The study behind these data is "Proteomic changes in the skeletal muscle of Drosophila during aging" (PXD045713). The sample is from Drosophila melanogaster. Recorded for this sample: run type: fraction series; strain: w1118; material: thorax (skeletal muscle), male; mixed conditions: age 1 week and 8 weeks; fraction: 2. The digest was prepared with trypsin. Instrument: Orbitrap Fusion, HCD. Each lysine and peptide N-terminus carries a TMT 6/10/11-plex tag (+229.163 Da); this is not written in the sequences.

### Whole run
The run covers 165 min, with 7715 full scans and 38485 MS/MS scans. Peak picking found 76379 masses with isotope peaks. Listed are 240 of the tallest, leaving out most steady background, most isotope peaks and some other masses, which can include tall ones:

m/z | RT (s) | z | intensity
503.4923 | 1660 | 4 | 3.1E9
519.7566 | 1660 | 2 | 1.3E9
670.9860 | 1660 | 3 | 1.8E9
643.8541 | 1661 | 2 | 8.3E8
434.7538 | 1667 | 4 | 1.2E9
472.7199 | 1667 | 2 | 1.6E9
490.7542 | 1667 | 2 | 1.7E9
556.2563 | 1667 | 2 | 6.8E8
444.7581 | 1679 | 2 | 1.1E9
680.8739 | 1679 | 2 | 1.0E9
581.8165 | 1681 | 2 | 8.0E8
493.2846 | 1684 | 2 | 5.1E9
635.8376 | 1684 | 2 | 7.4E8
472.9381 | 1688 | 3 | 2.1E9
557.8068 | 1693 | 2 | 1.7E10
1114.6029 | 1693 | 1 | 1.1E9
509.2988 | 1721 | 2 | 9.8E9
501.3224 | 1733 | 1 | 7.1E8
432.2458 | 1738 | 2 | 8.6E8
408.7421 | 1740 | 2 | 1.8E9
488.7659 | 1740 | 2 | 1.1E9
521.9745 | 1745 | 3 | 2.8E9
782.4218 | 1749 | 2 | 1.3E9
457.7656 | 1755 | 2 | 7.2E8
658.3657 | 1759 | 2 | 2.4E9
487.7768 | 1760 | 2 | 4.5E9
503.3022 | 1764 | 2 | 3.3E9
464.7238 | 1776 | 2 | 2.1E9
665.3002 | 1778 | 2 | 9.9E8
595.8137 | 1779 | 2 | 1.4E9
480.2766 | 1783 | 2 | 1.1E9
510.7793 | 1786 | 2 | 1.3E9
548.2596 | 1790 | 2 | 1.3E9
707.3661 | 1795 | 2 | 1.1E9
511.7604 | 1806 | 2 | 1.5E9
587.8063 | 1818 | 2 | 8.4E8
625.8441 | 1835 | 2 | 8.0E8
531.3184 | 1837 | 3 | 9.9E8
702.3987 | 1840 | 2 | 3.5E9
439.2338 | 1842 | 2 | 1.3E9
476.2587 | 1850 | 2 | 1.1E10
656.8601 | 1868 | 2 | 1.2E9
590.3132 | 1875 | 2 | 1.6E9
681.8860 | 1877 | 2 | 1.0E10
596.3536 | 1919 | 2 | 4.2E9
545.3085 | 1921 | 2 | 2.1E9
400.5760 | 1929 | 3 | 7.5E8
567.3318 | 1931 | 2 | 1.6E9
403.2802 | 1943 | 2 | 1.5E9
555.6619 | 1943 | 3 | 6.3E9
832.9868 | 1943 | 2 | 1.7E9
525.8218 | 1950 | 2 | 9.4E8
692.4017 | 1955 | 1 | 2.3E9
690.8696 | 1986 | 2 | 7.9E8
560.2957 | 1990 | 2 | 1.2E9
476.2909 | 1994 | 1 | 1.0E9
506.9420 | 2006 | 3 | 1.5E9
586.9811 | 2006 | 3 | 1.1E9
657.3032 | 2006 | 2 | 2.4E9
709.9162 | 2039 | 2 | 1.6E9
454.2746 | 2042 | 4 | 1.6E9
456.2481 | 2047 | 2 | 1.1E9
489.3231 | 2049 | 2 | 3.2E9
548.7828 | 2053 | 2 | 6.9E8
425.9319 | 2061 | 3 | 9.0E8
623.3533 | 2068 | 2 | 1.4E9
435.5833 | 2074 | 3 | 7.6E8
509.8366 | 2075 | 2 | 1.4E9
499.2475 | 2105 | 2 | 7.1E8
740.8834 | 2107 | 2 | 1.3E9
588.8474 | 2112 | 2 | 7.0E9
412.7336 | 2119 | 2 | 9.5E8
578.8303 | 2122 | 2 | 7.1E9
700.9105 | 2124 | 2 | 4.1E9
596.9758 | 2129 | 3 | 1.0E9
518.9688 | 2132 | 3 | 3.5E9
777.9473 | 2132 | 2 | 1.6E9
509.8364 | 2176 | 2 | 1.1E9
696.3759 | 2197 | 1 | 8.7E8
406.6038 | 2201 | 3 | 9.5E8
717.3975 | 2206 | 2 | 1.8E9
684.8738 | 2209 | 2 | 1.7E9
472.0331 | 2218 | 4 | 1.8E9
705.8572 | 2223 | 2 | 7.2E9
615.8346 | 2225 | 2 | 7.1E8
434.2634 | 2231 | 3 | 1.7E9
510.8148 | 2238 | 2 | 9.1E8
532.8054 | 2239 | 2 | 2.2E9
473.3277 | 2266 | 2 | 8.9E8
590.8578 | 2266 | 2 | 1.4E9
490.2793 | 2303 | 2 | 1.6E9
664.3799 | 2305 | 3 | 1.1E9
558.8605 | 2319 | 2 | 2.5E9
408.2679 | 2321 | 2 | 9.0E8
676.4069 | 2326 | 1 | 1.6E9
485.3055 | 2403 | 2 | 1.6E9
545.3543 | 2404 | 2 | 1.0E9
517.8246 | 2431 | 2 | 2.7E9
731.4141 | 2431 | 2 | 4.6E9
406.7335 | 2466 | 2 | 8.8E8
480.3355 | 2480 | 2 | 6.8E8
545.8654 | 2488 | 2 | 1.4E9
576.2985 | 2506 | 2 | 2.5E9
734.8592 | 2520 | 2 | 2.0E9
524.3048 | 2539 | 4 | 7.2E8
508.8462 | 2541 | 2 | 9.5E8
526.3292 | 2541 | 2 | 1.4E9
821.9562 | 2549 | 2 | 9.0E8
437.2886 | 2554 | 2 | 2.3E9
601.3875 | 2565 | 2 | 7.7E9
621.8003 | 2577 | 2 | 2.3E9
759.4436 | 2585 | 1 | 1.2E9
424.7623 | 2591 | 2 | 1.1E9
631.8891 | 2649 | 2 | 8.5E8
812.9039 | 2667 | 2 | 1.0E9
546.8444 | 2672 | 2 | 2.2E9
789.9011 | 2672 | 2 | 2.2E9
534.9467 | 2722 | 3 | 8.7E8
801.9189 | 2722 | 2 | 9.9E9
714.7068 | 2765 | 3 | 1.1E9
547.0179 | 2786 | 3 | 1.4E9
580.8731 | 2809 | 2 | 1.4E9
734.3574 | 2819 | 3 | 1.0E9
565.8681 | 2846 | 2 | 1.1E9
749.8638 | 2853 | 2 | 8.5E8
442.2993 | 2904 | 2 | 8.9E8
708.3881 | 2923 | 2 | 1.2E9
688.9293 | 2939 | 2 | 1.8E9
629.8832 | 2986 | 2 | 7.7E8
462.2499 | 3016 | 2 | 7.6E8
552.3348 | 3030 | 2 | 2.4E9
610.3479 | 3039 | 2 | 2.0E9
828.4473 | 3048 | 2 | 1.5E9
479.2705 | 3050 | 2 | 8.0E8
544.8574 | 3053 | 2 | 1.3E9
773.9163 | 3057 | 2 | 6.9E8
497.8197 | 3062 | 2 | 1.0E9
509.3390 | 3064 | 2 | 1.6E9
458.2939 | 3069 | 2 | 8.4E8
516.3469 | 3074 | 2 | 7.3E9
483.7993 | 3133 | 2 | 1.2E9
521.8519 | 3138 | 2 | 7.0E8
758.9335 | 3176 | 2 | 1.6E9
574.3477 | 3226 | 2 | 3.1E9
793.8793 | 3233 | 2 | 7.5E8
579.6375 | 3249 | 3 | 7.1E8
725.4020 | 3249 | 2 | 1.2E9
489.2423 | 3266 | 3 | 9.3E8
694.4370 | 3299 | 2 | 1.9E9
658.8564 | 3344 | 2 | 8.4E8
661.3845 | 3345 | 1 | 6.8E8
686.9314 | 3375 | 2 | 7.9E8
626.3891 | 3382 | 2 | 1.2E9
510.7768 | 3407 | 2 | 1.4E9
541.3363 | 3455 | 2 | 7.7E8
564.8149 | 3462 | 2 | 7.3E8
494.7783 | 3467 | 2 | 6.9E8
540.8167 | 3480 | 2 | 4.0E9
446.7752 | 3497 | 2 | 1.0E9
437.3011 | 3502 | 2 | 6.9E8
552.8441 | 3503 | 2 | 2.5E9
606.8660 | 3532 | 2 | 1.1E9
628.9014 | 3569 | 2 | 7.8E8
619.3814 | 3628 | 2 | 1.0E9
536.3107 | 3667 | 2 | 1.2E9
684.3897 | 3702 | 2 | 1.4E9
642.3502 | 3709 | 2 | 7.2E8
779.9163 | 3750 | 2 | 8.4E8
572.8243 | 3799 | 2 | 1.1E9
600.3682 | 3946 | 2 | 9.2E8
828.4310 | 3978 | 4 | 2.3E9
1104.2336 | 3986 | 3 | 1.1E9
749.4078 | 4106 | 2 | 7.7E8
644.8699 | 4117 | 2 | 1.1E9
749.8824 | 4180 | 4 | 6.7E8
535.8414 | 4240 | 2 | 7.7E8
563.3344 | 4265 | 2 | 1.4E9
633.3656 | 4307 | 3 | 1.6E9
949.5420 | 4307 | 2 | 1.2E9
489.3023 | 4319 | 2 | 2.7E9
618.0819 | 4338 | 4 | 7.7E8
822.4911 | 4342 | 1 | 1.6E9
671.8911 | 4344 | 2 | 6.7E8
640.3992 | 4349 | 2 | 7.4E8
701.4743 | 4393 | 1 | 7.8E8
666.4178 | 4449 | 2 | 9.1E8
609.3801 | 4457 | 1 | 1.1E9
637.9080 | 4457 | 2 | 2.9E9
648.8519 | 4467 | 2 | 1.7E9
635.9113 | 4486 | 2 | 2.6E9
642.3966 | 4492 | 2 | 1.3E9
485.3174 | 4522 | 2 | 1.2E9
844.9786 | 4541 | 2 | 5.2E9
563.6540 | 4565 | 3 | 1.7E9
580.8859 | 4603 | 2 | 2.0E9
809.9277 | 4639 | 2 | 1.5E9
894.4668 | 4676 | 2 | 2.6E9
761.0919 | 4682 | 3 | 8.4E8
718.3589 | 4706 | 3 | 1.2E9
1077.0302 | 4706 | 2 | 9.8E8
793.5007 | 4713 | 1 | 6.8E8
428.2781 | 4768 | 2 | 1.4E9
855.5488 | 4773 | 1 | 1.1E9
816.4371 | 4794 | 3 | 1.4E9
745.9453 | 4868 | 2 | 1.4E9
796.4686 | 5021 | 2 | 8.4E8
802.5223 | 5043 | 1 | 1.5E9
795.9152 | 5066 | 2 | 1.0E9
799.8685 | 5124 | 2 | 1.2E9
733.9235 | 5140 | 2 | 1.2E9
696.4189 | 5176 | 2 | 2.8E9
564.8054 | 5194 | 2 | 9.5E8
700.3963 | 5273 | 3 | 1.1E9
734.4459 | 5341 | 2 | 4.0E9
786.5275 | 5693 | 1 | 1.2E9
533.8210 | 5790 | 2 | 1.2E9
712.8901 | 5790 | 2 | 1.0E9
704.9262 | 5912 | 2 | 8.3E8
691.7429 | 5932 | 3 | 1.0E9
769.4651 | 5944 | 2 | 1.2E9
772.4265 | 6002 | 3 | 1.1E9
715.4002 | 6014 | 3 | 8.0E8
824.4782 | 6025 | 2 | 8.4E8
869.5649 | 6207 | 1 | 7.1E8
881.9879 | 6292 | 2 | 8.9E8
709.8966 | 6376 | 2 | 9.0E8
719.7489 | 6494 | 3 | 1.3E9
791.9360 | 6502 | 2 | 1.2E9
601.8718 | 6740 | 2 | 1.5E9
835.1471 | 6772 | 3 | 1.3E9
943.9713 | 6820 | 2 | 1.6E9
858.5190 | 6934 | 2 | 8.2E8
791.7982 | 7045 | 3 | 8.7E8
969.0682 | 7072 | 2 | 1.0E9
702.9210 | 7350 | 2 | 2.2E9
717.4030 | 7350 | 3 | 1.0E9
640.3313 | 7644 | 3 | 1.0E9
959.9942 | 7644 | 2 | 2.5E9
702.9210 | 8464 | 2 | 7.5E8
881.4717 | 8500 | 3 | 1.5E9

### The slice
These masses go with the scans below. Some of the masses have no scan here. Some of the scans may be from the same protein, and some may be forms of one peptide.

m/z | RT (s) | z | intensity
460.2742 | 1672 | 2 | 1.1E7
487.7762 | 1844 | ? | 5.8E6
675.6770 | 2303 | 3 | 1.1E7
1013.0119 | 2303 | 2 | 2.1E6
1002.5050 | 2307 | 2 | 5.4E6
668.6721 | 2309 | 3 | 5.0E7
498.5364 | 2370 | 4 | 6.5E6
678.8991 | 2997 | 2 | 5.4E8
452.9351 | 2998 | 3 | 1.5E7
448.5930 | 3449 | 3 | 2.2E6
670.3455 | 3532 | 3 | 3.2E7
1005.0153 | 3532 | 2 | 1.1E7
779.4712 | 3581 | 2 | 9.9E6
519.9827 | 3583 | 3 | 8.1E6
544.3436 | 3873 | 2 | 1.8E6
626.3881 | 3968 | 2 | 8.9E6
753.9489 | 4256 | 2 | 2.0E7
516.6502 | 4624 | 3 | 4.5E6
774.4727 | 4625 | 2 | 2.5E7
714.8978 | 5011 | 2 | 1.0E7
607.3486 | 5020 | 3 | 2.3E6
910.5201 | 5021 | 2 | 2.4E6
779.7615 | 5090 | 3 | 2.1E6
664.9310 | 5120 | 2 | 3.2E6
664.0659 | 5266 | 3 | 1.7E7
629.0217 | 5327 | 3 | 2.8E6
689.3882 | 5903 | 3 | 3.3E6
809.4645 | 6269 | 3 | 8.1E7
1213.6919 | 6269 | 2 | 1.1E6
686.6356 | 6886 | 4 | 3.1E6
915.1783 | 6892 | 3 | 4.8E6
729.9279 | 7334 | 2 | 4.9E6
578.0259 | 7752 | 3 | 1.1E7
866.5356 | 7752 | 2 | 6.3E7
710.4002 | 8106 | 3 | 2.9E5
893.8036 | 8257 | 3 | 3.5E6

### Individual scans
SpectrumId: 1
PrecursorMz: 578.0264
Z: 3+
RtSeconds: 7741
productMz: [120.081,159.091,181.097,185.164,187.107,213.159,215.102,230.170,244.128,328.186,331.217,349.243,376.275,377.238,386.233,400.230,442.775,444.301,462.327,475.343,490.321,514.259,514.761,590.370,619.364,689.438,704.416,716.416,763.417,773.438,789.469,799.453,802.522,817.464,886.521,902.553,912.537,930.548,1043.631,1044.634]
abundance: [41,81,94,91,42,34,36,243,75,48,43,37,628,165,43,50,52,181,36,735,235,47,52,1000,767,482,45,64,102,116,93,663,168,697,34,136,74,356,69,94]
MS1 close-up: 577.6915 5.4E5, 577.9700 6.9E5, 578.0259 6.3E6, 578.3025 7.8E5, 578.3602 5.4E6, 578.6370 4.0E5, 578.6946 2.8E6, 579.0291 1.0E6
Interpretation: FIEPTILVDVK, probability 99%
Source protein: Aldehyde dehydrogenase type III, isoform Q (Aldh-III, A0A0C4DHC8)
Fragment matches: 120.081: Imm-F, 185.164: int LV-CO, 187.107: int VD-CO, 213.159: int LV, 215.102: int VD, 230.170: tag ion, 328.186: int LVD, 349.243: a1, 376.275: y1, 377.238: b1, 462.327: a2, 475.343: y2, 490.321: b2, 590.370: y3, 619.364: b3, 689.438: y4, 716.416: b4, 789.469: a5, 799.453: b5-H2O, 802.522: y5, 817.464: b5, 902.553: a6, 912.537: b6-H2O, 930.548: b6, 1043.631: b7

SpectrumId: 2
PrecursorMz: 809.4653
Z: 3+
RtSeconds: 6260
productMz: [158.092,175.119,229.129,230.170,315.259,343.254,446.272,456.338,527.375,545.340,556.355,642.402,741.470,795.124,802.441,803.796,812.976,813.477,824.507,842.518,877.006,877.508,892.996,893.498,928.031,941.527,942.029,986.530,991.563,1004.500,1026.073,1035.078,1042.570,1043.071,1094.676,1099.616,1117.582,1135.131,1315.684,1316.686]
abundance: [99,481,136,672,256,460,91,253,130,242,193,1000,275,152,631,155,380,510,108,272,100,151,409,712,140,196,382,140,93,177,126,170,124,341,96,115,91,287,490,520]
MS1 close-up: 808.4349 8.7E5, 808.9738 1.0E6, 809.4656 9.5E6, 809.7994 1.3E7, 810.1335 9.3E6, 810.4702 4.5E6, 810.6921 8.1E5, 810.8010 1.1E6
Interpretation: LLADVTLRPTLSDQEVSLAR, probability 99%
Source protein: Mitochondrial-processing peptidase subunit alpha (Mppa, Q7K3W2)
Fragment matches: 158.092: y1-NH3, 175.119: y1, 229.129: y2-NH3, 230.170: tag ion, 315.259: a1, 343.254: b1, 446.272: y4, 456.338: b2, 527.375: b3, 545.340: y5, 556.355: b8 2+, 642.402: b4, 741.470: b5, 802.441: y7, 803.796: prec-NH3 3+, 812.976: b13 2+, 813.477: b13 2+ 13C, 824.507: b6-H2O, 842.518: b6, 877.006: b14 2+, 877.508: b14 2+ 13C, 892.996: y16 2+, 893.498: y16 2+ 13C, 941.527: b15 2+, 942.029: b15 2+ 13C, 1004.500: y9, 1026.073: b17-NH3 2+, 1042.570: y19 2+, 1094.676: b8-NH3, 1117.582: y10, 1315.684: y12, 1316.686: y12 13C

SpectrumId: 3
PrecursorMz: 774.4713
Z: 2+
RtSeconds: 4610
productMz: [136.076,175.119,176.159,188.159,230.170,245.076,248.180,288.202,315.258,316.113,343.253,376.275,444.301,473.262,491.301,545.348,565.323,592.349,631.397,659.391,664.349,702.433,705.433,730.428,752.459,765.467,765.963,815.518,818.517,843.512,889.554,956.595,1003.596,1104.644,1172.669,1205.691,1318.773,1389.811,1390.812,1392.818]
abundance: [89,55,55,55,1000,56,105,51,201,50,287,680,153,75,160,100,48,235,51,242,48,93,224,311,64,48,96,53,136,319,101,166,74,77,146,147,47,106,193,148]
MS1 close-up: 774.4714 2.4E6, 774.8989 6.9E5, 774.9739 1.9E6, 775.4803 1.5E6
Interpretation: LTTNALLTDK, probability 99%
Source protein: GH01576p (msk, Q86NK4)
Fragment matches: 230.170: tag ion, 315.258: a1, 343.253: b1, 376.275: y1, 444.301: b2, 491.301: y2, 545.348: b3, 592.349: y3, 631.397: a4, 659.391: b4, 702.433: a5, 705.433: y4, 730.428: b5, 765.467: prec-H2O 2+, 765.963: prec-NH3 2+, 815.518: a6, 818.517: y5, 843.512: b6, 889.554: y6, 956.595: b7, 1003.596: y7, 1104.644: y8, 1172.669: b9, 1205.691: y9

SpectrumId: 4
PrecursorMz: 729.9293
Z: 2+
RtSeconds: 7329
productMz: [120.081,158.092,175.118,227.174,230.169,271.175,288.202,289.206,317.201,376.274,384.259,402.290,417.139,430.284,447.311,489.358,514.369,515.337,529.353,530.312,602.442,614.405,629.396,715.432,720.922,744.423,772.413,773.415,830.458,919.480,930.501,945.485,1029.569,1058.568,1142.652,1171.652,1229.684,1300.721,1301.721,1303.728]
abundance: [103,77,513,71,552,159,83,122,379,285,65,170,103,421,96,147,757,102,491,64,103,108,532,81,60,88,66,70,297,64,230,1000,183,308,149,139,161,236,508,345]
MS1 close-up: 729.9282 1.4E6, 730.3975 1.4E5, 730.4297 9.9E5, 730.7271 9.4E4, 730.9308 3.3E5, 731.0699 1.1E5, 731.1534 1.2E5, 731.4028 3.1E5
Interpretation: SIVWDDLLLR, probability 99%
Source protein: Serine/threonine-protein kinase N (Pkn, A1Z7T0)
Fragment matches: 158.092: y1-NH3, 175.118: y1, 227.174: int LL, 230.169: tag ion, 271.175: y2-NH3, 288.202: y2, 289.206: a1, 317.201: b1, 384.259: y3-NH3, 402.290: a2, 417.139: int WDD, 430.284: b2, 514.369: y4, 529.353: b3, 629.396: y5, 715.432: b4, 720.922: prec-H2O 2+, 744.423: y6, 830.458: b5, 930.501: y7, 945.485: b6, 1029.569: y8, 1058.568: b7, 1142.652: y9, 1171.652: b8

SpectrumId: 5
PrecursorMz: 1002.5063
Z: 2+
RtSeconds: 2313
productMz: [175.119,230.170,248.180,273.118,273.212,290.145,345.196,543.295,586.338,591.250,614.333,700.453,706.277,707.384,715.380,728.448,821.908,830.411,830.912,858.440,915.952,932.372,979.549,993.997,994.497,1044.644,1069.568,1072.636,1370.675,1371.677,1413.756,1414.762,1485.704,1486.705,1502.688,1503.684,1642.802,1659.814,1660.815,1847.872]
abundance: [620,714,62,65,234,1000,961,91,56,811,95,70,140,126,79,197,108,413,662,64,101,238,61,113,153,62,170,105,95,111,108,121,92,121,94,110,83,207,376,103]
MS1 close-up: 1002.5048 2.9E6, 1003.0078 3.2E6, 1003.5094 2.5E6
Interpretation: DPTATKPEDWDDR, probability 99%
Source protein: Calreticulin (Calr, P29413)
Fragment matches: 175.119: y1, 230.170: tag ion, 273.118: y2-NH3, 290.145: y2, 345.196: b1, 543.295: b3, 586.338: a4, 591.250: y4, 614.333: b4, 706.277: y5, 707.384: b9 2+, 715.380: b5, 728.448: int PTATK, 830.411: y12 2+, 830.912: y12 2+ 13C, 932.372: y7, 993.997: prec-NH3 2+, 994.497: prec-NH3 2+ 13C, 1044.644: a6, 1072.636: b6, 1413.756: b9, 1414.762: b9 13C, 1659.814: y12, 1660.815: y12 13C

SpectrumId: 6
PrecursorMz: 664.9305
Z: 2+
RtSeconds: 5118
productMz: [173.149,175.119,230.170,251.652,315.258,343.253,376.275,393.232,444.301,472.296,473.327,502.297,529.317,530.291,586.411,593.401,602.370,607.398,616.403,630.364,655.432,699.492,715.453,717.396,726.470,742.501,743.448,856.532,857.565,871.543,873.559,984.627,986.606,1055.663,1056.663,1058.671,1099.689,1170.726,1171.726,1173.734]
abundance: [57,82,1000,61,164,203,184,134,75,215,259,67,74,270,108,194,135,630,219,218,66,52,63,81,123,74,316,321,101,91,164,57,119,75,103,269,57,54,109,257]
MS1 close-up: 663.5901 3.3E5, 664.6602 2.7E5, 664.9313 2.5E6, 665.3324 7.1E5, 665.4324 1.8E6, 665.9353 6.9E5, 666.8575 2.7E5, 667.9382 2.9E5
Interpretation: LEGTLLPK, probability 50% / ELGTLLPK, probability 25%
These differ by one swap of neighbours.
Fragment matches for the leading candidate: 230.170: tag ion, 315.258: a1, 343.253: b1, 376.275: y1, 444.301: a2, 472.296: b2, 473.327: y2, 529.317: b3, 586.411: y3, 602.370: a4, 630.364: b4, 699.492: y4, 715.453: a5, 743.448: b5, 856.532: b6, 857.565: y6, 986.606: y7

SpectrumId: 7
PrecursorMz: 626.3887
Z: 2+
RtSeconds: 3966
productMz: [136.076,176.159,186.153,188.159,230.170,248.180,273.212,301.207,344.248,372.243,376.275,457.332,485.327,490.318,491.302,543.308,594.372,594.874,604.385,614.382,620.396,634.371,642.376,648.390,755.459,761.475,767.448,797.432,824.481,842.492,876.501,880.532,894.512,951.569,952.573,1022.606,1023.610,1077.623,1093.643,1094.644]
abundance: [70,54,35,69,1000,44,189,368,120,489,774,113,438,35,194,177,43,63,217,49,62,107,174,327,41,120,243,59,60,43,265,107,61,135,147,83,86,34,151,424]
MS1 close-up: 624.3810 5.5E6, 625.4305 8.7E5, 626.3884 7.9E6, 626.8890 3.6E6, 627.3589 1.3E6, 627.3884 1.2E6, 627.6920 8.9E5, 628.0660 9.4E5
Interpretation: AALYLDK, probability 99%
Source protein: Cullin 3, isoform F (Cul3, Q8IP45)
Fragment matches: 136.076: Imm-Y, 230.170: tag ion, 273.212: a1, 301.207: b1, 344.248: a2, 372.243: b2, 376.275: y1, 457.332: a3, 485.327: b3, 491.302: y2, 604.385: y3, 620.396: a4, 648.390: b4, 761.475: b5, 767.448: y4, 876.501: b6, 880.532: y5, 951.569: y6, 952.573: y6 13C
Probably co-isolated: AGANVISLQYGSNK (3+), giving 490.318: y2, 543.308: b4, 634.371: y4, 642.376: b5, 755.459: b6, 797.432: y5, 842.492: b7

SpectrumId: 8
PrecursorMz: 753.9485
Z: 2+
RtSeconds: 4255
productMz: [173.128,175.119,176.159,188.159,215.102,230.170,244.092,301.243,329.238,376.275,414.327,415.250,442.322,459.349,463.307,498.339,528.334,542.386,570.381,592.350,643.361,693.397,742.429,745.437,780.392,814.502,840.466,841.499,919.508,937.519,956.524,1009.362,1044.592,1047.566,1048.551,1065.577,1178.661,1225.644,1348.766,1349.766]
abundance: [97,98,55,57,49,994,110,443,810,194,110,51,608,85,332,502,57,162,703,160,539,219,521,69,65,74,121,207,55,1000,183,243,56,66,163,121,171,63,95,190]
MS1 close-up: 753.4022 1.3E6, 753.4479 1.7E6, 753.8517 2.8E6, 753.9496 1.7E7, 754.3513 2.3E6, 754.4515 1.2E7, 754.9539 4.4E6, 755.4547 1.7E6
Interpretation: VIQPFTESK, probability 99%
Source protein: Palmitoyl-protein thioesterase 1 (Ppt1, Q9W3C7)
Fragment matches: 230.170: tag ion, 301.243: a1, 329.238: b1, 376.275: y1, 414.327: a2, 442.322: b2, 463.307: y2, 542.386: a3, 570.381: b3, 592.350: y3, 693.397: y4, 745.437: prec-NH3 2+, 814.502: b5, 840.466: y5, 919.508: y6-H2O, 937.519: y6, 1044.592: b7, 1047.566: y7-H2O, 1048.551: y7-NH3, 1065.577: y7, 1178.661: y8

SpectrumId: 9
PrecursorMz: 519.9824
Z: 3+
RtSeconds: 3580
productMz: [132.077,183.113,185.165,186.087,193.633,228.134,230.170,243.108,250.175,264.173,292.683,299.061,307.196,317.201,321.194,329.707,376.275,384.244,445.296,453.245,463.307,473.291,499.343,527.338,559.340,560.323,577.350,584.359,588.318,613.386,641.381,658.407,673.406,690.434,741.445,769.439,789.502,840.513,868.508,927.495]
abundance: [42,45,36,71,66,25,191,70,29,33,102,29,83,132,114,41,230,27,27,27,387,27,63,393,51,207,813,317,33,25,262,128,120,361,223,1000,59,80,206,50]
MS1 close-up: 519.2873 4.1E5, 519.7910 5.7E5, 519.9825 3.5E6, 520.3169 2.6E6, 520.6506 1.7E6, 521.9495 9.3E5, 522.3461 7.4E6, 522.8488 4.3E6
Interpretation: SPLGGQVLNSK, probability 99%
Source protein: Angiotensin-converting enzyme (Ance-5, Q95U59)
Fragment matches: 186.087: int GQ, 228.134: int QV, 230.170: tag ion, 243.108: int GGQ, 317.201: b1, 376.275: y1, 445.296: y2-H2O, 453.245: int PLGGQ, 463.307: y2, 499.343: a3, 527.338: b3, 559.340: y3-H2O, 560.323: y3-NH3, 577.350: y3, 584.359: b4, 613.386: a5, 641.381: b5, 673.406: y4-NH3, 690.434: y4, 741.445: a6, 769.439: b6, 789.502: y5, 840.513: a7, 868.508: b7

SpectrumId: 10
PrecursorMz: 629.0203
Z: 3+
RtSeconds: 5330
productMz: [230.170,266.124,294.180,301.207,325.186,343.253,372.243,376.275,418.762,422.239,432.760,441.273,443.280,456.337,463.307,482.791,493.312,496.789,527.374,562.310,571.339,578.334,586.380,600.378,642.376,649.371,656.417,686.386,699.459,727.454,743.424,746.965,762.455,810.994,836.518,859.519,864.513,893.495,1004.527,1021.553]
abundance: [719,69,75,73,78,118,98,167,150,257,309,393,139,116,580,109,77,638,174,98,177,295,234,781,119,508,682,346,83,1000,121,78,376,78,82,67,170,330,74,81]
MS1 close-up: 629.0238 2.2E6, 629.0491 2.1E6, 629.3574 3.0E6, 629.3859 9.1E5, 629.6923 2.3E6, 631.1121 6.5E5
Interpretation: LLAEAHQMLADSK, probability 90%
Source protein: Serine/threonine-protein kinase N (Pkn, A1Z7T0)
Fragment matches: 230.170: tag ion, 266.124: int HQ, 325.186: y4 2+, 343.253: b1, 376.275: y1, 432.760: b6 2+, 456.337: b2, 463.307: y2, 496.789: b7 2+, 527.374: b3, 562.310: b8 2+, 578.334: y3, 649.371: y4, 656.417: b4, 699.459: a5, 727.454: b5, 762.455: y5, 836.518: a6, 864.513: b6, 893.495: y6, 1004.527: y7-NH3, 1021.553: y7

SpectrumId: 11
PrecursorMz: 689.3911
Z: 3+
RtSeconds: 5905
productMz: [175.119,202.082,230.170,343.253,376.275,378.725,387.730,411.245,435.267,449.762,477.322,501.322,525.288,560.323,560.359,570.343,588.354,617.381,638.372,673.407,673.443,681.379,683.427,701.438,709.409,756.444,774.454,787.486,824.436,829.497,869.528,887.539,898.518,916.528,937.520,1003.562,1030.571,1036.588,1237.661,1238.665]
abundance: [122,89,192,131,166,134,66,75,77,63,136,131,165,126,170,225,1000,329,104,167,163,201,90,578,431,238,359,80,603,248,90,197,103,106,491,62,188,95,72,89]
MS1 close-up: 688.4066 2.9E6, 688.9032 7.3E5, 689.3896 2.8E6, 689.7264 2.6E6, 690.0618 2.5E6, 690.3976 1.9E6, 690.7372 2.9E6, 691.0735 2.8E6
Interpretation: ITGSIQSNVIDAINHVR, probability 99%
Source protein: RNA helicase (Dmel\CG7878, Q7K4L8)
Fragment matches: 175.119: y1, 202.082: int SN, 230.170: tag ion, 343.253: b1, 411.245: y3, 501.322: b3, 525.288: y4, 560.359: a4, 570.343: b4-H2O, 588.354: b4, 638.372: y5, 673.443: a5, 683.427: b5-H2O, 701.438: b5, 709.409: y6, 824.436: y7, 829.497: b6, 898.518: b7-H2O, 916.528: b7, 937.520: y8, 1030.571: b8, 1036.588: y9, 1237.661: y11, 1238.665: y11 13C
Probably co-isolated: TAGTLTIIDTGIGM(ox)TK (3+), giving 376.275: y1, 477.322: y2, 560.323: b4, 673.407: b5, 681.379: y4, 774.454: b6, 887.539: b7

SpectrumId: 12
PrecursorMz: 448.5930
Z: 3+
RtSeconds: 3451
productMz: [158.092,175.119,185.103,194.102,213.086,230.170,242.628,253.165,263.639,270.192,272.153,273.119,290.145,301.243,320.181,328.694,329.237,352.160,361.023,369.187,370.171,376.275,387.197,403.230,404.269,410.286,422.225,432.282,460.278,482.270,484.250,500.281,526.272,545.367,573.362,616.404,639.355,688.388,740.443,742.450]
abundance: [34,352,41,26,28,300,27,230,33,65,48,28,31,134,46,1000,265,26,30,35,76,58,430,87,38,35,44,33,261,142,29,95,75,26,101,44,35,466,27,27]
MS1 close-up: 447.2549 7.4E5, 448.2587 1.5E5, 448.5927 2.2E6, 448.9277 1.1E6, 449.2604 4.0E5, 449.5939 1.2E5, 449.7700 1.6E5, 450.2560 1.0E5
Interpretation: VMLDIRPDR, probability 99%
Source protein: RNA helicase (Dmel\CG7878, Q7K4L8)
Fragment matches: 158.092: y1-NH3, 175.119: y1, 194.102: y3 2+, 213.086: int PD, 230.170: tag ion, 263.639: y4-NH3 2+, 270.192: int IR, 272.153: y4 2+, 273.119: y2-NH3, 290.145: y2, 301.243: a1, 320.181: y5-NH3 2+, 328.694: y5 2+, 329.237: b1, 369.187: y3-H2O, 370.171: y3-NH3, 387.197: y3, 432.282: a2, 460.278: b2, 482.270: int DIRP, 526.272: y4-NH3, 545.367: a3, 573.362: b3, 639.355: y5-NH3, 688.388: b4

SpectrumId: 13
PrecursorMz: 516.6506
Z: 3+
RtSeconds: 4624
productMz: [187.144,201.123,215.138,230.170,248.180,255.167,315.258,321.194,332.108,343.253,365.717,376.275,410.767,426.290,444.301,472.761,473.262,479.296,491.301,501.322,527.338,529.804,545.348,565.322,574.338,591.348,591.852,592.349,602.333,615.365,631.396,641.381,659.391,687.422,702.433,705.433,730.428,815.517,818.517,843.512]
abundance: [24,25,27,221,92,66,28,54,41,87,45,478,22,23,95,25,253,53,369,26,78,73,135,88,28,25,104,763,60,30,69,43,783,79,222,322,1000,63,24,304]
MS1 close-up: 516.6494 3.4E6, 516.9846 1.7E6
Same neutral mass as scan 3, at another charge and at about the same time. The peaks in common include scan 3's b4, b5, b6, y1, y2, y3, y4 and y5.
Interpretation: LTTNALLTDK, probability 99%
Source protein: GH01576p (msk, Q86NK4)
Fragment matches: 187.144: int LT-CO, 215.138: int LT, 230.170: tag ion, 315.258: a1, 343.253: b1, 376.275: y1, 426.290: b2-H2O, 444.301: b2, 491.301: y2, 527.338: b3-H2O, 545.348: b3, 574.338: y3-H2O, 592.349: y3, 631.396: a4, 641.381: b4-H2O, 659.391: b4, 687.422: y4-H2O, 702.433: a5, 705.433: y4, 730.428: b5, 815.517: a6, 818.517: y5, 843.512: b6

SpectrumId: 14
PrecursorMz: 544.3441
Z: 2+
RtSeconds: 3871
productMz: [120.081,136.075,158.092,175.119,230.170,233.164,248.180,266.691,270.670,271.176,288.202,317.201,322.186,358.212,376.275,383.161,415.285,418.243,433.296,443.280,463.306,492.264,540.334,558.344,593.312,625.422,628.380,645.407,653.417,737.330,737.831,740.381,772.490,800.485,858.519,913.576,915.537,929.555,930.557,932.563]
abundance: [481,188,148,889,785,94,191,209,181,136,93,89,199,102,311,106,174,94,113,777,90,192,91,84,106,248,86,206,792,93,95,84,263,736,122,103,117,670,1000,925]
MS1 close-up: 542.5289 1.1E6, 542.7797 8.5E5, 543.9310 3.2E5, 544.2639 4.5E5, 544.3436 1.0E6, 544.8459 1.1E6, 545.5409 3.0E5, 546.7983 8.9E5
Interpretation: INPVFLR, probability 75%
Source protein: Delta-1-pyrroline-5-carboxylate dehydrogenase, mitochondrial (P5CDh2, Q8T0Q8), if the peptide is right
Fragment matches: 120.081: Imm-F, 158.092: y1-NH3, 175.119: y1, 230.170: tag ion, 271.176: y2-NH3, 288.202: y2, 418.243: y3-NH3, 625.422: a4, 653.417: b4, 772.490: a5, 800.485: b5, 913.576: b6

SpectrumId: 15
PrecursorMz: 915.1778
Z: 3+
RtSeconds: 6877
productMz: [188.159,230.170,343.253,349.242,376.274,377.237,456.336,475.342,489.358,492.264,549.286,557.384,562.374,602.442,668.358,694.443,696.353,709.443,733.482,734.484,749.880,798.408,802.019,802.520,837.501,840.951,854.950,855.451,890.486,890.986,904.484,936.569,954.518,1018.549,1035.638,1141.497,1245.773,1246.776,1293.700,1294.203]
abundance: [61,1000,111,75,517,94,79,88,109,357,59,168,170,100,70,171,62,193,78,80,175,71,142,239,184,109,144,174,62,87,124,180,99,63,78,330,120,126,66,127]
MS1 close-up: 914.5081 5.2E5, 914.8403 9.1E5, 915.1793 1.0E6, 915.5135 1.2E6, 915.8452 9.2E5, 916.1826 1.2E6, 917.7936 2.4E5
Interpretation: FDGFSNEDKPLVVQFSVK, probability 99%
Source protein: Calreticulin (Calr, P29413)
Fragment matches: 230.170: tag ion, 349.242: a1, 376.274: y1, 377.237: b1, 475.342: y2, 492.264: b2, 549.286: b3, 562.374: y3, 668.358: a4, 696.353: b4, 709.443: y4, 749.880: b9 2+, 798.408: b10 2+, 802.019: y10 2+, 802.520: y10 2+ 13C, 837.501: y5, 854.950: b11 2+, 855.451: b11 2+ 13C, 904.484: b12 2+, 936.569: y6, 1035.638: y7, 1141.497: b8, 1245.773: y9, 1246.776: y9 13C
Probably co-isolated: IITHPNFNGNTLDNDIMLIK (3+), giving 456.336: b2, 489.358: y2, 557.384: b3, 602.442: y3, 694.443: b4, 733.482: y4

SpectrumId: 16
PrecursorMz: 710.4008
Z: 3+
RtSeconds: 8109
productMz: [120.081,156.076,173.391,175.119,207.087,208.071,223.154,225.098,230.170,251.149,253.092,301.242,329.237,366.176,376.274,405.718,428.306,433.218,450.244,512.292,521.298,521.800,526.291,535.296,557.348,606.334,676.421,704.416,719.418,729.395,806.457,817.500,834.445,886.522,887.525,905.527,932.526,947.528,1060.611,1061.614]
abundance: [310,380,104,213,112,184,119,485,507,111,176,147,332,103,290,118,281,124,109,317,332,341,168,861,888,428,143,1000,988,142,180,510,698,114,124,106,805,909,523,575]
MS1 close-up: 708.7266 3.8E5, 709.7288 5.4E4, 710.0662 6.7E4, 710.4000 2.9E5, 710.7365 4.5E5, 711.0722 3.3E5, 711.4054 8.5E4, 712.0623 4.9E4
Interpretation: VVEFLDHLIDLGVAGFR, probability 99%
Source protein: Alpha-amylase B (Amy-d, P81641) (or a close relative)
Fragment matches: 120.081: Imm-F, 175.119: y1, 223.154: int HL-CO, 225.098: int DH-CO, 230.170: tag ion, 251.149: int HL, 253.092: int DH, 301.242: a1, 329.237: b1, 366.176: int LDH, 428.306: b2, 433.218: y4-NH3, 450.244: y4, 521.800: y10-H2O 2+, 526.291: b7-H2O 2+, 535.296: b7 2+, 557.348: b3, 606.334: y6, 676.421: a4, 704.416: b4, 719.418: y7, 817.500: b5, 834.445: y8, 932.526: b6, 947.528: y9, 1060.611: y10, 1061.614: y10 13C

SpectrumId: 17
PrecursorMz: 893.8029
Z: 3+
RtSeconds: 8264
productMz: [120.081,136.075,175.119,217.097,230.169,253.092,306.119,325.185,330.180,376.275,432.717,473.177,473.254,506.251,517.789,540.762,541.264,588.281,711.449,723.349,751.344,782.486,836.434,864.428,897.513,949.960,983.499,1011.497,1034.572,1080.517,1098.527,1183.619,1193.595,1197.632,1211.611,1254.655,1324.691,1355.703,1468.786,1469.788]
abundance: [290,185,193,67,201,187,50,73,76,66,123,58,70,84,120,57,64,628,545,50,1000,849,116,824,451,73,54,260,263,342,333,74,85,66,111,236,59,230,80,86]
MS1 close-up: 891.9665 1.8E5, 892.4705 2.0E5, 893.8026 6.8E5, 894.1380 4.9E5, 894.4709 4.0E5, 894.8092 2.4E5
Interpretation: GGEDYIFSLLTGYHDAPAGVVLR, probability 99%
Source protein: Cytochrome c1, heme protein, mitochondrial (Cyt-c1, Q9VRL0)
Fragment matches: 120.081: Imm-F, 136.075: Imm-Y, 175.119: y1, 230.169: tag ion, 253.092: int HD, 325.185: int PAGV, 473.177: int GYHD, 473.254: b3, 517.789: y10 2+, 588.281: b4, 711.449: y7, 723.349: a5, 751.344: b5, 782.486: y8, 836.434: a6, 864.428: b6, 897.513: y9, 983.499: a7, 1011.497: b7, 1034.572: y10, 1080.517: b8-H2O, 1098.527: b8, 1183.619: a9, 1193.595: b9-H2O, 1197.632: y11, 1211.611: b9, 1254.655: y12, 1324.691: b10, 1355.703: y13, 1468.786: y14, 1469.788: y14 13C

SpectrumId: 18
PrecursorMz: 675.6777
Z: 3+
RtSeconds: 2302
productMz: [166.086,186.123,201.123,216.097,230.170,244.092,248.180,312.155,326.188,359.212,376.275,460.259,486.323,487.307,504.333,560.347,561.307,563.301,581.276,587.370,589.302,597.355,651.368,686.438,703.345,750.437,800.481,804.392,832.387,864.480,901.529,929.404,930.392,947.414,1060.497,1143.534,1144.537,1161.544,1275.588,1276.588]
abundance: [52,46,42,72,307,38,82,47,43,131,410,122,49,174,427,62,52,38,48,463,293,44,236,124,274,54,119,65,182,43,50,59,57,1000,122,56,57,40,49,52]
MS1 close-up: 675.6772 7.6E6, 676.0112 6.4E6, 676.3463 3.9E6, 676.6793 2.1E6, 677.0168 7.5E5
Interpretation: ETENEDLTNVM(ox)QK, probability 99%
Source protein: GH01576p (msk, Q86NK4)
Fragment matches: 216.097: int TN, 230.170: tag ion, 244.092: int EN, 326.188: y3 2+, 359.212: b1, 376.275: y1, 460.259: b2, 486.323: y2-H2O, 487.307: y2-NH3, 504.333: y2, 561.307: a3, 587.370: y3-CH4SO, 589.302: b3, 651.368: y3, 686.438: y4-CH4SO, 703.345: b4, 750.437: y4, 800.481: y5-CH4SO, 804.392: a5, 832.387: b5, 864.480: y5, 901.529: y6-CH4SO, 929.404: b6-H2O, 930.392: b6-NH3, 947.414: b6, 1060.497: b7, 1143.534: b8-H2O, 1144.537: b8-H2O 13C, 1161.544: b8, 1275.588: b9, 1276.588: b9 13C

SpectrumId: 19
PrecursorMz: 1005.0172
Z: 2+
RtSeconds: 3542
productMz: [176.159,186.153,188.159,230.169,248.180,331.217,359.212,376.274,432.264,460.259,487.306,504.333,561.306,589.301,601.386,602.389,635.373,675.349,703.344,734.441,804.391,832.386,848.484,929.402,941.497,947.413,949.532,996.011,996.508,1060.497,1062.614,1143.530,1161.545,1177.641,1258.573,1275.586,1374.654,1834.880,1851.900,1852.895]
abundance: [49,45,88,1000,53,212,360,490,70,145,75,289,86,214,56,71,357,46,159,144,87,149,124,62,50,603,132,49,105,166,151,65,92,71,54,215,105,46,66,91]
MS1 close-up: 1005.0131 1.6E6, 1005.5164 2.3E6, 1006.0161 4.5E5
Relative to scan 18, this peptide measures about 15.99 Da lighter. Recurring here: that scan's b4, b5, b6, b7, b8, b9, y1 and y2. Shifted by that mass: that scan's y3 to 635.373, y4 to 734.441, y5 to 848.484.
Interpretation: ETENEDLTNVMQK, probability 99%
Source protein: GH01576p (msk, Q86NK4)
Fragment matches: 230.169: tag ion, 331.217: a1, 359.212: b1, 376.274: y1, 432.264: a2, 460.259: b2, 487.306: y2-NH3, 504.333: y2, 561.306: a3, 589.301: b3, 635.373: y3, 675.349: a4, 703.344: b4, 734.441: y4, 804.391: a5, 832.386: b5, 848.484: y5, 929.402: b6-H2O, 947.413: b6, 949.532: y6, 996.011: prec-H2O 2+, 996.508: prec-NH3 2+, 1060.497: b7, 1062.614: y7, 1143.530: b8-H2O, 1161.545: b8, 1177.641: y8, 1275.586: b9, 1374.654: b10

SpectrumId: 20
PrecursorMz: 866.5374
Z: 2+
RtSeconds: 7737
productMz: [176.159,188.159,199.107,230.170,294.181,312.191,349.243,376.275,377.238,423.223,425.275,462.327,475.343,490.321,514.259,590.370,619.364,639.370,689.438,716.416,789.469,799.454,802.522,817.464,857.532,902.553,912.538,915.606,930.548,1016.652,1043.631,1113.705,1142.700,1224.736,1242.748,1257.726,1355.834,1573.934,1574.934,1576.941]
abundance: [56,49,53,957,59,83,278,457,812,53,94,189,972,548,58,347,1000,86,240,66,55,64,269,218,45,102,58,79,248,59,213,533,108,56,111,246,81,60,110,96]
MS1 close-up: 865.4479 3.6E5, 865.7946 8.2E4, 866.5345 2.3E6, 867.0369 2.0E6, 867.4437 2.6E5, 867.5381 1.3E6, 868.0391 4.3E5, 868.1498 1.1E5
The same neutral mass as scan 1, in a different charge state and at about the same time. The peaks in common include scan 1's b5, b6, b7, y1, y2, y3, y4 and y5.
Interpretation: FIEPTILVDVK, probability 99%
Source protein: Aldehyde dehydrogenase type III, isoform Q (Aldh-III, A0A0C4DHC8)
Fragment matches: 199.107: int PT, 230.170: tag ion, 294.181: int PTI-H2O, 312.191: int PTI, 349.243: a1, 376.275: y1, 377.238: b1, 425.275: int PTIL, 462.327: a2, 475.343: y2, 490.321: b2, 590.370: y3, 619.364: b3, 639.370: int PTILVD, 689.438: y4, 716.416: b4, 789.469: a5, 799.454: b5-H2O, 802.522: y5, 817.464: b5, 857.532: prec-H2O 2+, 902.553: a6, 912.538: b6-H2O, 915.606: y6, 930.548: b6, 1016.652: y7, 1043.631: b7, 1113.705: y8, 1142.700: b8, 1224.736: y9-H2O, 1242.748: y9, 1257.726: b9, 1355.834: y10

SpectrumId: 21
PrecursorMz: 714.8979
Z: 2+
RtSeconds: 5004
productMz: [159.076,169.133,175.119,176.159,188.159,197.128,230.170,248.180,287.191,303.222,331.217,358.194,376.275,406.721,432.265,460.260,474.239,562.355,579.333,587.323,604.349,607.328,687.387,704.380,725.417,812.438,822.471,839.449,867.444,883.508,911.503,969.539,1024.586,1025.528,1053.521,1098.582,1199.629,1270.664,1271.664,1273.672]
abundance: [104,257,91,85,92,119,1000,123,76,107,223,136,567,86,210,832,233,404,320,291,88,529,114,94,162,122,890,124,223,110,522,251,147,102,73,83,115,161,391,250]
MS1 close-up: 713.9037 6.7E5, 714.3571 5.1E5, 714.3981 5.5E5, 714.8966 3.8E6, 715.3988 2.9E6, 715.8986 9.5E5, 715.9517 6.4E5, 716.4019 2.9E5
Interpretation: TEFPYWK, probability 99%
Source protein: GH01576p (msk, Q86NK4)
Fragment matches: 230.170: tag ion, 303.222: a1, 331.217: b1, 376.275: y1, 432.265: a2, 460.260: b2, 562.355: y2, 579.333: a3, 607.328: b3, 704.380: b4, 725.417: y3, 822.471: y4, 839.449: a5, 867.444: b5, 969.539: y5, 1025.528: a6, 1053.521: b6, 1098.582: y6

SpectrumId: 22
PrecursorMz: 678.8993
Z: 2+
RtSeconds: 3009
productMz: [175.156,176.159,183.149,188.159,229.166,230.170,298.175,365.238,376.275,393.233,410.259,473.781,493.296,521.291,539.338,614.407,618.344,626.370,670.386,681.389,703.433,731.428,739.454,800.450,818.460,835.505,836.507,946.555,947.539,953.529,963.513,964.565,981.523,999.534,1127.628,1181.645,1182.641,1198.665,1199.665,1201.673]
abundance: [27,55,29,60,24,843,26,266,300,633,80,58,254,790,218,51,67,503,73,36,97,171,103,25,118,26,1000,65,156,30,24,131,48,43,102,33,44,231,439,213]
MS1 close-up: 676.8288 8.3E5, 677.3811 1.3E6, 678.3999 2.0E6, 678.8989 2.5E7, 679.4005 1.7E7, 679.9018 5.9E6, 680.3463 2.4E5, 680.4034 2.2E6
Interpretation: YQPISYK, probability 99%
Source protein: Alpha-amylase B (Amy-d, P81641) (or a close relative)
Fragment matches: 230.170: tag ion, 298.175: int PIS, 365.238: a1, 376.275: y1, 393.233: b1, 473.781: y6-H2O 2+, 493.296: a2, 521.291: b2, 539.338: y2, 618.344: b3, 626.370: y3, 670.386: prec-NH3 2+, 703.433: a4, 731.428: b4, 739.454: y4, 800.450: b5-H2O, 818.460: b5, 836.507: y5, 946.555: y6-H2O, 947.539: y6-NH3, 953.529: a6, 963.513: b6-H2O, 964.565: y6, 981.523: b6

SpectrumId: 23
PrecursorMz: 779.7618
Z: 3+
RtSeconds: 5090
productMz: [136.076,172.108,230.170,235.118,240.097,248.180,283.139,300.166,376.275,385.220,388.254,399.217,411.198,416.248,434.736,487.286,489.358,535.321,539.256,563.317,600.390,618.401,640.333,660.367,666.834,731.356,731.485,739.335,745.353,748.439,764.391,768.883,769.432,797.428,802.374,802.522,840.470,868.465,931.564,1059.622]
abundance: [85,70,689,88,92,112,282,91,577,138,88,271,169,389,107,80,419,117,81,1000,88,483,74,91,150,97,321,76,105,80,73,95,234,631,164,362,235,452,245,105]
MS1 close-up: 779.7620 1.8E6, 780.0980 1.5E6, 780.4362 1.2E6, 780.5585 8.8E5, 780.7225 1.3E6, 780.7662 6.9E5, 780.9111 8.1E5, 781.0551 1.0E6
Interpretation: WFPHAPGQQQEAIELK, probability 99%
Source protein: AT02196p (Dmel\CG12093, Q9VZX8)
Fragment matches: 230.170: tag ion, 235.118: int PH, 283.139: int PGQ, 376.275: y1, 388.254: a1, 399.217: b4 2+, 411.198: int PGQQ, 416.248: b1, 434.736: b5 2+, 489.358: y2, 535.321: a2, 539.256: int PGQQQ, 563.317: b2, 600.390: y3-H2O, 618.401: y3, 660.367: b3, 731.485: y4, 769.432: a4, 797.428: b4, 802.522: y5, 840.470: a5, 868.465: b5, 931.564: y6, 1059.622: y7

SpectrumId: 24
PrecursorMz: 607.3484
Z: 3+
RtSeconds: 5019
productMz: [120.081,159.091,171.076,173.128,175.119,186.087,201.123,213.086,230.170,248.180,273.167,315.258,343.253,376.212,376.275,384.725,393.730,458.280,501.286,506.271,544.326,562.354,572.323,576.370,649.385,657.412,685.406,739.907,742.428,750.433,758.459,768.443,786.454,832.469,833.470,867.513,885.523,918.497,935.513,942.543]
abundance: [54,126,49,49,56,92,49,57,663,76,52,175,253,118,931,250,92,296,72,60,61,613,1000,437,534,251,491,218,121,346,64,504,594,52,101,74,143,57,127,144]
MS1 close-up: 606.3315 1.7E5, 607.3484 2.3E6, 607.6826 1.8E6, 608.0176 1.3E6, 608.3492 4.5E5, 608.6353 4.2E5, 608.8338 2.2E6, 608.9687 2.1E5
Interpretation: LDNITVGQTSWK, probability 99%
Source protein: Serine/threonine-protein kinase N (Pkn, A1Z7T0)
Fragment matches: 159.091: Imm-W, 173.128: int TV-CO, 186.087: int GQ, 201.123: int TV, 230.170: tag ion, 273.167: y2-NH3 2+, 315.258: a1, 343.253: b1, 376.275: y1, 458.280: b2, 544.326: a3, 562.354: y2, 572.323: b3, 649.385: y3, 657.412: a4, 685.406: b4, 750.433: y4, 758.459: a5, 768.443: b5-H2O, 786.454: b5, 867.513: b6-H2O, 885.523: b6, 935.513: y6, 942.543: b7

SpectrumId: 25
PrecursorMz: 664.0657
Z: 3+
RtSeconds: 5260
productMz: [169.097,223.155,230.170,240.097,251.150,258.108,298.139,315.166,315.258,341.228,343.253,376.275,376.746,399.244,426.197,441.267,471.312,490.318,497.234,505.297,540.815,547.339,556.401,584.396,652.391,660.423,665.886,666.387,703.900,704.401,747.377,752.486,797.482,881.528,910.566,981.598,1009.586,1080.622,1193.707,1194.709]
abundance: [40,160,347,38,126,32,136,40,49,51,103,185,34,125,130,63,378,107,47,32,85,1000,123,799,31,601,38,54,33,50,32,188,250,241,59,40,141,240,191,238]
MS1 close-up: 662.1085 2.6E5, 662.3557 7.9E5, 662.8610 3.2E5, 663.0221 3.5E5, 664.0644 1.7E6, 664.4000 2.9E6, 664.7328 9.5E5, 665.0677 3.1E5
Interpretation: LQIPAEQALHIGNK, probability 99%
Source protein: IP08228p (CG15912, Q4V6J9)
Fragment matches: 169.097: int PA, 223.155: int LH-CO, 230.170: tag ion, 240.097: int EQ-H2O, 251.150: int LH, 258.108: int EQ, 298.139: int PAE, 315.258: a1, 343.253: b1, 376.275: y1, 399.244: y5 2+, 426.197: int PAEQ, 471.312: b2, 490.318: y2, 497.234: int PAEQA, 547.339: y3, 556.401: a3, 584.396: b3, 660.423: y4, 665.886: b10 2+, 666.387: b10 2+ 13C, 703.900: y11 2+, 704.401: y11 2+ 13C, 752.486: b5, 797.482: y5, 881.528: b6, 910.566: y6, 981.598: y7, 1009.586: b7, 1080.622: b8, 1193.707: b9, 1194.709: b9 13C

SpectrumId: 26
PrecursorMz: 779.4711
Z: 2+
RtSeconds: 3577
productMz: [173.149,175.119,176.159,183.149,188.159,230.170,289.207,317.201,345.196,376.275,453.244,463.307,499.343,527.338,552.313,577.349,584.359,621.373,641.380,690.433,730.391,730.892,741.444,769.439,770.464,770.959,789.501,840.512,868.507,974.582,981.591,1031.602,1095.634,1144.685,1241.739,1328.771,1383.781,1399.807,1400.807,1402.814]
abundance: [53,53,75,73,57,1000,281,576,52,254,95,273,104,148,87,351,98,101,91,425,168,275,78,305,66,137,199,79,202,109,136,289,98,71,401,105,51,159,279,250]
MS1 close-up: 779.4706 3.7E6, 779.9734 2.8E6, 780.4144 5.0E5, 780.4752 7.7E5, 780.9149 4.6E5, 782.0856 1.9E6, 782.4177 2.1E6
The same neutral mass as scan 9, at another charge and at about the same time. Recurring here: scan 9's b5, b6, b7, y1, y2, y3, y4 and y5.
Interpretation: SPLGGQVLNSK, probability 99%
Source protein: Angiotensin-converting enzyme (Ance-5, Q95U59)
Fragment matches: 230.170: tag ion, 289.207: a1, 317.201: b1, 376.275: y1, 453.244: int PLGGQ, 463.307: y2, 499.343: a3, 527.338: b3, 552.313: int PLGGQV, 577.349: y3, 584.359: b4, 621.373: y10 2+, 641.380: b5, 690.433: y4, 741.444: a6, 769.439: b6, 770.464: prec-H2O 2+, 770.959: prec-NH3 2+, 789.501: y5, 840.512: a7, 868.507: b7, 974.582: y7, 981.591: b8, 1031.602: y8, 1095.634: b9, 1144.685: y9, 1241.739: y10

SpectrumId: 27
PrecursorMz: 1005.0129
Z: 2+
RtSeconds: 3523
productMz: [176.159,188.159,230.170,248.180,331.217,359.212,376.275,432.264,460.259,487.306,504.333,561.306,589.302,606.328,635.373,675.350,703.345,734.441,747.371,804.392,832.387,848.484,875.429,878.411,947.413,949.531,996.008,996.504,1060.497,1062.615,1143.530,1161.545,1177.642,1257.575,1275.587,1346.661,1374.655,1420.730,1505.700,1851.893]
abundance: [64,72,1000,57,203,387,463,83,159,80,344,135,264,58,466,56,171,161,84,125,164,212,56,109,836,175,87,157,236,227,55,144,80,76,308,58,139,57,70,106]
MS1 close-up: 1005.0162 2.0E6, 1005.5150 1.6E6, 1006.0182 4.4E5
Same precursor as scan 19 and at about the same time. Shared peaks include that scan's y1, y2, y3, y4, y5, y6, y7 and y8.
Interpretation: ETENEDLTNVMQK, probability 99%
Source protein: GH01576p (msk, Q86NK4)
Fragment matches: 230.170: tag ion, 331.217: a1, 359.212: b1, 376.275: y1, 432.264: a2, 460.259: b2, 487.306: y2-NH3, 504.333: y2, 561.306: a3, 589.302: b3, 635.373: y3, 675.350: a4, 703.345: b4, 734.441: y4, 804.392: a5, 832.387: b5, 848.484: y5, 947.413: b6, 949.531: y6, 996.008: prec-H2O 2+, 996.504: prec-NH3 2+, 1060.497: b7, 1062.615: y7, 1143.530: b8-H2O, 1161.545: b8, 1177.642: y8, 1257.575: b9-H2O, 1275.587: b9, 1346.661: a10, 1374.655: b10, 1420.730: y10, 1505.700: b11

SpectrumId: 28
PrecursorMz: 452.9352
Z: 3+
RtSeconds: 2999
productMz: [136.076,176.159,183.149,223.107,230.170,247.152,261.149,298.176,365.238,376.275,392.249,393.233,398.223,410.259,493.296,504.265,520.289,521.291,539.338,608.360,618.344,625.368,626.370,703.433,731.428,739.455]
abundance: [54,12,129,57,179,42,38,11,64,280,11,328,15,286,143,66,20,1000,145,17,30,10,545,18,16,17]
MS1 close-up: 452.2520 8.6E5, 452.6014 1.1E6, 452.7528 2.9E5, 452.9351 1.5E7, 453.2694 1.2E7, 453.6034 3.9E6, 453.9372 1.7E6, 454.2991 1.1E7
Same neutral mass as scan 22, in a different charge state and at about the same time. Recurring here: that scan's b1, b2, b3, b4, y1, y2, y3 and y4.
Interpretation: YQPISYK, probability 99%
Source protein: Alpha-amylase B (Amy-d, P81641) (or a close relative)
Fragment matches: 136.076: Imm-Y, 230.170: tag ion, 298.176: int PIS, 365.238: a1, 376.275: y1, 393.233: b1, 493.296: a2, 504.265: b2-NH3, 521.291: b2, 539.338: y2, 608.360: y3-H2O, 618.344: b3, 626.370: y3, 703.433: a4, 731.428: b4, 739.455: y4

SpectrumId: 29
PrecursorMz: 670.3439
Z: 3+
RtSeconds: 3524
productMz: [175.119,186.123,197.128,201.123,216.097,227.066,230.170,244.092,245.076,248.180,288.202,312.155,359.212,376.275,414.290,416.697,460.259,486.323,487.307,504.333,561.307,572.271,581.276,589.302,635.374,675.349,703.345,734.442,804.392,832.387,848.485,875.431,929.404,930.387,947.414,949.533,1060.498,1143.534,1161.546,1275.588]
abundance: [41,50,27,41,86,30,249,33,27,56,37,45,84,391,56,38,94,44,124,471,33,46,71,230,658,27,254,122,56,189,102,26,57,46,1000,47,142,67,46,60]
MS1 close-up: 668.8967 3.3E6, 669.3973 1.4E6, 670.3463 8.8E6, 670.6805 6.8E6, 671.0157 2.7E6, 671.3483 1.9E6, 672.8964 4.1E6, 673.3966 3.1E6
Same neutral mass as scan 27, in a different charge state and at about the same time. Shared peaks include scan 27's b8, b9, y1, y2, y3, y4, y5 and y6.
Interpretation: ETENEDLTNVMQK, probability 99%
Source protein: GH01576p (msk, Q86NK4)
Fragment matches: 216.097: int TN, 227.066: int ED-H2O, 230.170: tag ion, 244.092: int EN, 245.076: int ED, 359.212: b1, 376.275: y1, 460.259: b2, 486.323: y2-H2O, 487.307: y2-NH3, 504.333: y2, 561.307: a3, 589.302: b3, 635.374: y3, 675.349: a4, 703.345: b4, 734.442: y4, 804.392: a5, 832.387: b5, 848.485: y5, 929.404: b6-H2O, 930.387: b6-NH3, 947.414: b6, 949.533: y6, 1060.498: b7, 1143.534: b8-H2O, 1161.546: b8, 1275.588: b9

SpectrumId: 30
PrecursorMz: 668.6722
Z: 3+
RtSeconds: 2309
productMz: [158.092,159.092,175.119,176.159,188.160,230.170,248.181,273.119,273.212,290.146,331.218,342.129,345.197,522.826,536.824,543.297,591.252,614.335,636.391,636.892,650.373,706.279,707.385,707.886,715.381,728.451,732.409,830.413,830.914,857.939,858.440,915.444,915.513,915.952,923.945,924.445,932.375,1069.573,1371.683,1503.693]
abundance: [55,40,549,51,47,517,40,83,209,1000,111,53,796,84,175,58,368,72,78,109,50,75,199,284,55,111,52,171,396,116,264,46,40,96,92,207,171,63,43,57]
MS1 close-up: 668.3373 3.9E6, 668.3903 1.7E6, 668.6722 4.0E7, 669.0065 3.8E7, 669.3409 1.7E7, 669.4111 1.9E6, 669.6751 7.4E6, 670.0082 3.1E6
Same neutral mass as scan 5, at another charge and at about the same time. Recurring here: scan 5's b5, b9 2+, y1, y2, y4, y5, y7 and y12 2+.
Interpretation: DPTATKPEDWDDR, probability 99%
Source protein: Calreticulin (Calr, P29413)
Fragment matches: 158.092: y1-NH3, 159.092: Imm-W, 175.119: y1, 230.170: tag ion, 273.119: y2-NH3, 290.146: y2, 342.129: int PED, 345.197: b1, 536.824: b6 2+, 543.297: b3, 591.252: y4, 614.335: b4, 706.279: y5, 707.385: b9 2+, 707.886: b9 2+ 13C, 715.381: b5, 728.451: int PTATK, 830.413: y12 2+, 857.939: b11 2+, 915.444: b12 2+, 915.952: b12 2+ 13C, 932.375: y7

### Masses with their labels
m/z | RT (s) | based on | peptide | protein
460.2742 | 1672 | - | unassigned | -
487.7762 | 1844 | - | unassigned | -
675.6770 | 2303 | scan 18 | ETENEDLTNVM(ox)QK | msk
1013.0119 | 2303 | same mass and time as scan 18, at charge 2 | ETENEDLTNVM(ox)QK | msk
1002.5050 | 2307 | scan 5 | DPTATKPEDWDDR | Calr
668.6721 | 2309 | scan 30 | DPTATKPEDWDDR | Calr
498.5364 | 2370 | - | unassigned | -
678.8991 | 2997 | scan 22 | YQPISYK | Amy-d (or a close relative)
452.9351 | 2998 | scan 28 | YQPISYK | Amy-d (or a close relative)
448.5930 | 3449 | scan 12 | VMLDIRPDR | RNA helicase (Q7K4L8)
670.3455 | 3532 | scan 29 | ETENEDLTNVMQK | msk
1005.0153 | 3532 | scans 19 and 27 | ETENEDLTNVMQK | msk
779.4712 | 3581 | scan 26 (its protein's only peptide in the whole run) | SPLGGQVLNSK | Ance-5 (rests on one peptide)
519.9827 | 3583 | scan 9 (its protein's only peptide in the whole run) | SPLGGQVLNSK | Ance-5 (rests on one peptide)
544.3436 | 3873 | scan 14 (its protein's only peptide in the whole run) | INPVFLR (uncertain) | P5CDh2, if the peptide is right (rests on one peptide)
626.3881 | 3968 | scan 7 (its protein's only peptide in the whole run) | AALYLDK | Cul3 (rests on one peptide)
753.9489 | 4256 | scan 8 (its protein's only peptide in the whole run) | VIQPFTESK | Ppt1 (rests on one peptide)
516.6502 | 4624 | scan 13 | LTTNALLTDK | msk
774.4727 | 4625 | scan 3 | LTTNALLTDK | msk
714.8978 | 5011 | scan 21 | TEFPYWK | msk
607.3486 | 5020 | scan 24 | LDNITVGQTSWK | Pkn
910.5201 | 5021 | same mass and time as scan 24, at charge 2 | LDNITVGQTSWK | Pkn
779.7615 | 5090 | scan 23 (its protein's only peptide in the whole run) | WFPHAPGQQQEAIELK | AT02196p (Q9VZX8) (rests on one peptide)
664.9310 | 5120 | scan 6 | LEGTLLPK (only a guess) | -
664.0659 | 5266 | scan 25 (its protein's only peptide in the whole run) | LQIPAEQALHIGNK | IP08228p (Q4V6J9) (rests on one peptide)
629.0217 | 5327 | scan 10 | LLAEAHQMLADSK | Pkn
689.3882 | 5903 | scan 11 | ITGSIQSNVIDAINHVR | RNA helicase (Q7K4L8)
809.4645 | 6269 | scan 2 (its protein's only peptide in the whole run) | LLADVTLRPTLSDQEVSLAR | Mppa (rests on one peptide)
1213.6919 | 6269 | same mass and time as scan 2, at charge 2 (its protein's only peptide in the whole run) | LLADVTLRPTLSDQEVSLAR | Mppa (rests on one peptide)
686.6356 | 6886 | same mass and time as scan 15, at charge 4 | FDGFSNEDKPLVVQFSVK | Calr
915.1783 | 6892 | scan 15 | FDGFSNEDKPLVVQFSVK | Calr
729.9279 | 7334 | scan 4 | SIVWDDLLLR | Pkn
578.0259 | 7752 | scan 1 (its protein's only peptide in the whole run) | FIEPTILVDVK | Aldh-III (rests on one peptide)
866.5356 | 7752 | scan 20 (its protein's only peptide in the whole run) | FIEPTILVDVK | Aldh-III (rests on one peptide)
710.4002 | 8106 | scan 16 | VVEFLDHLIDLGVAGFR | Amy-d (or a close relative)
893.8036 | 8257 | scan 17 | GGEDYIFSLLTGYHDAPAGVVLR | Cyt-c1

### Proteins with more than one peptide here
- Scans 3, 13, 18, 19, 21, 27 and 29: 3 peptides of GH01576p (msk, Q86NK4). These scans cover residues 254-260, 502-511 and 554-566 of its 1049 residues.
- Scans 4, 10 and 24: 3 peptides of Serine/threonine-protein kinase N (Pkn, A1Z7T0). These scans cover residues 188-200, 443-454 and 1124-1133 of its 1190 residues.
- Scans 5, 15 and 30: 2 peptides of Calreticulin (Calr, P29413). These scans cover residues 81-98 and 210-222 of its 406 residues.
- Scans 11 and 12: 2 peptides of RNA helicase (Dmel\CG7878, Q7K4L8). These scans cover residues 135-151 and 454-462 of its 703 residues.
- Scans 16, 22 and 28: 2 peptides of Alpha-amylase B (Amy-d, P81641). These scans cover residues 78-84 and 186-202 of its 494 residues. Each could also come from a close relative.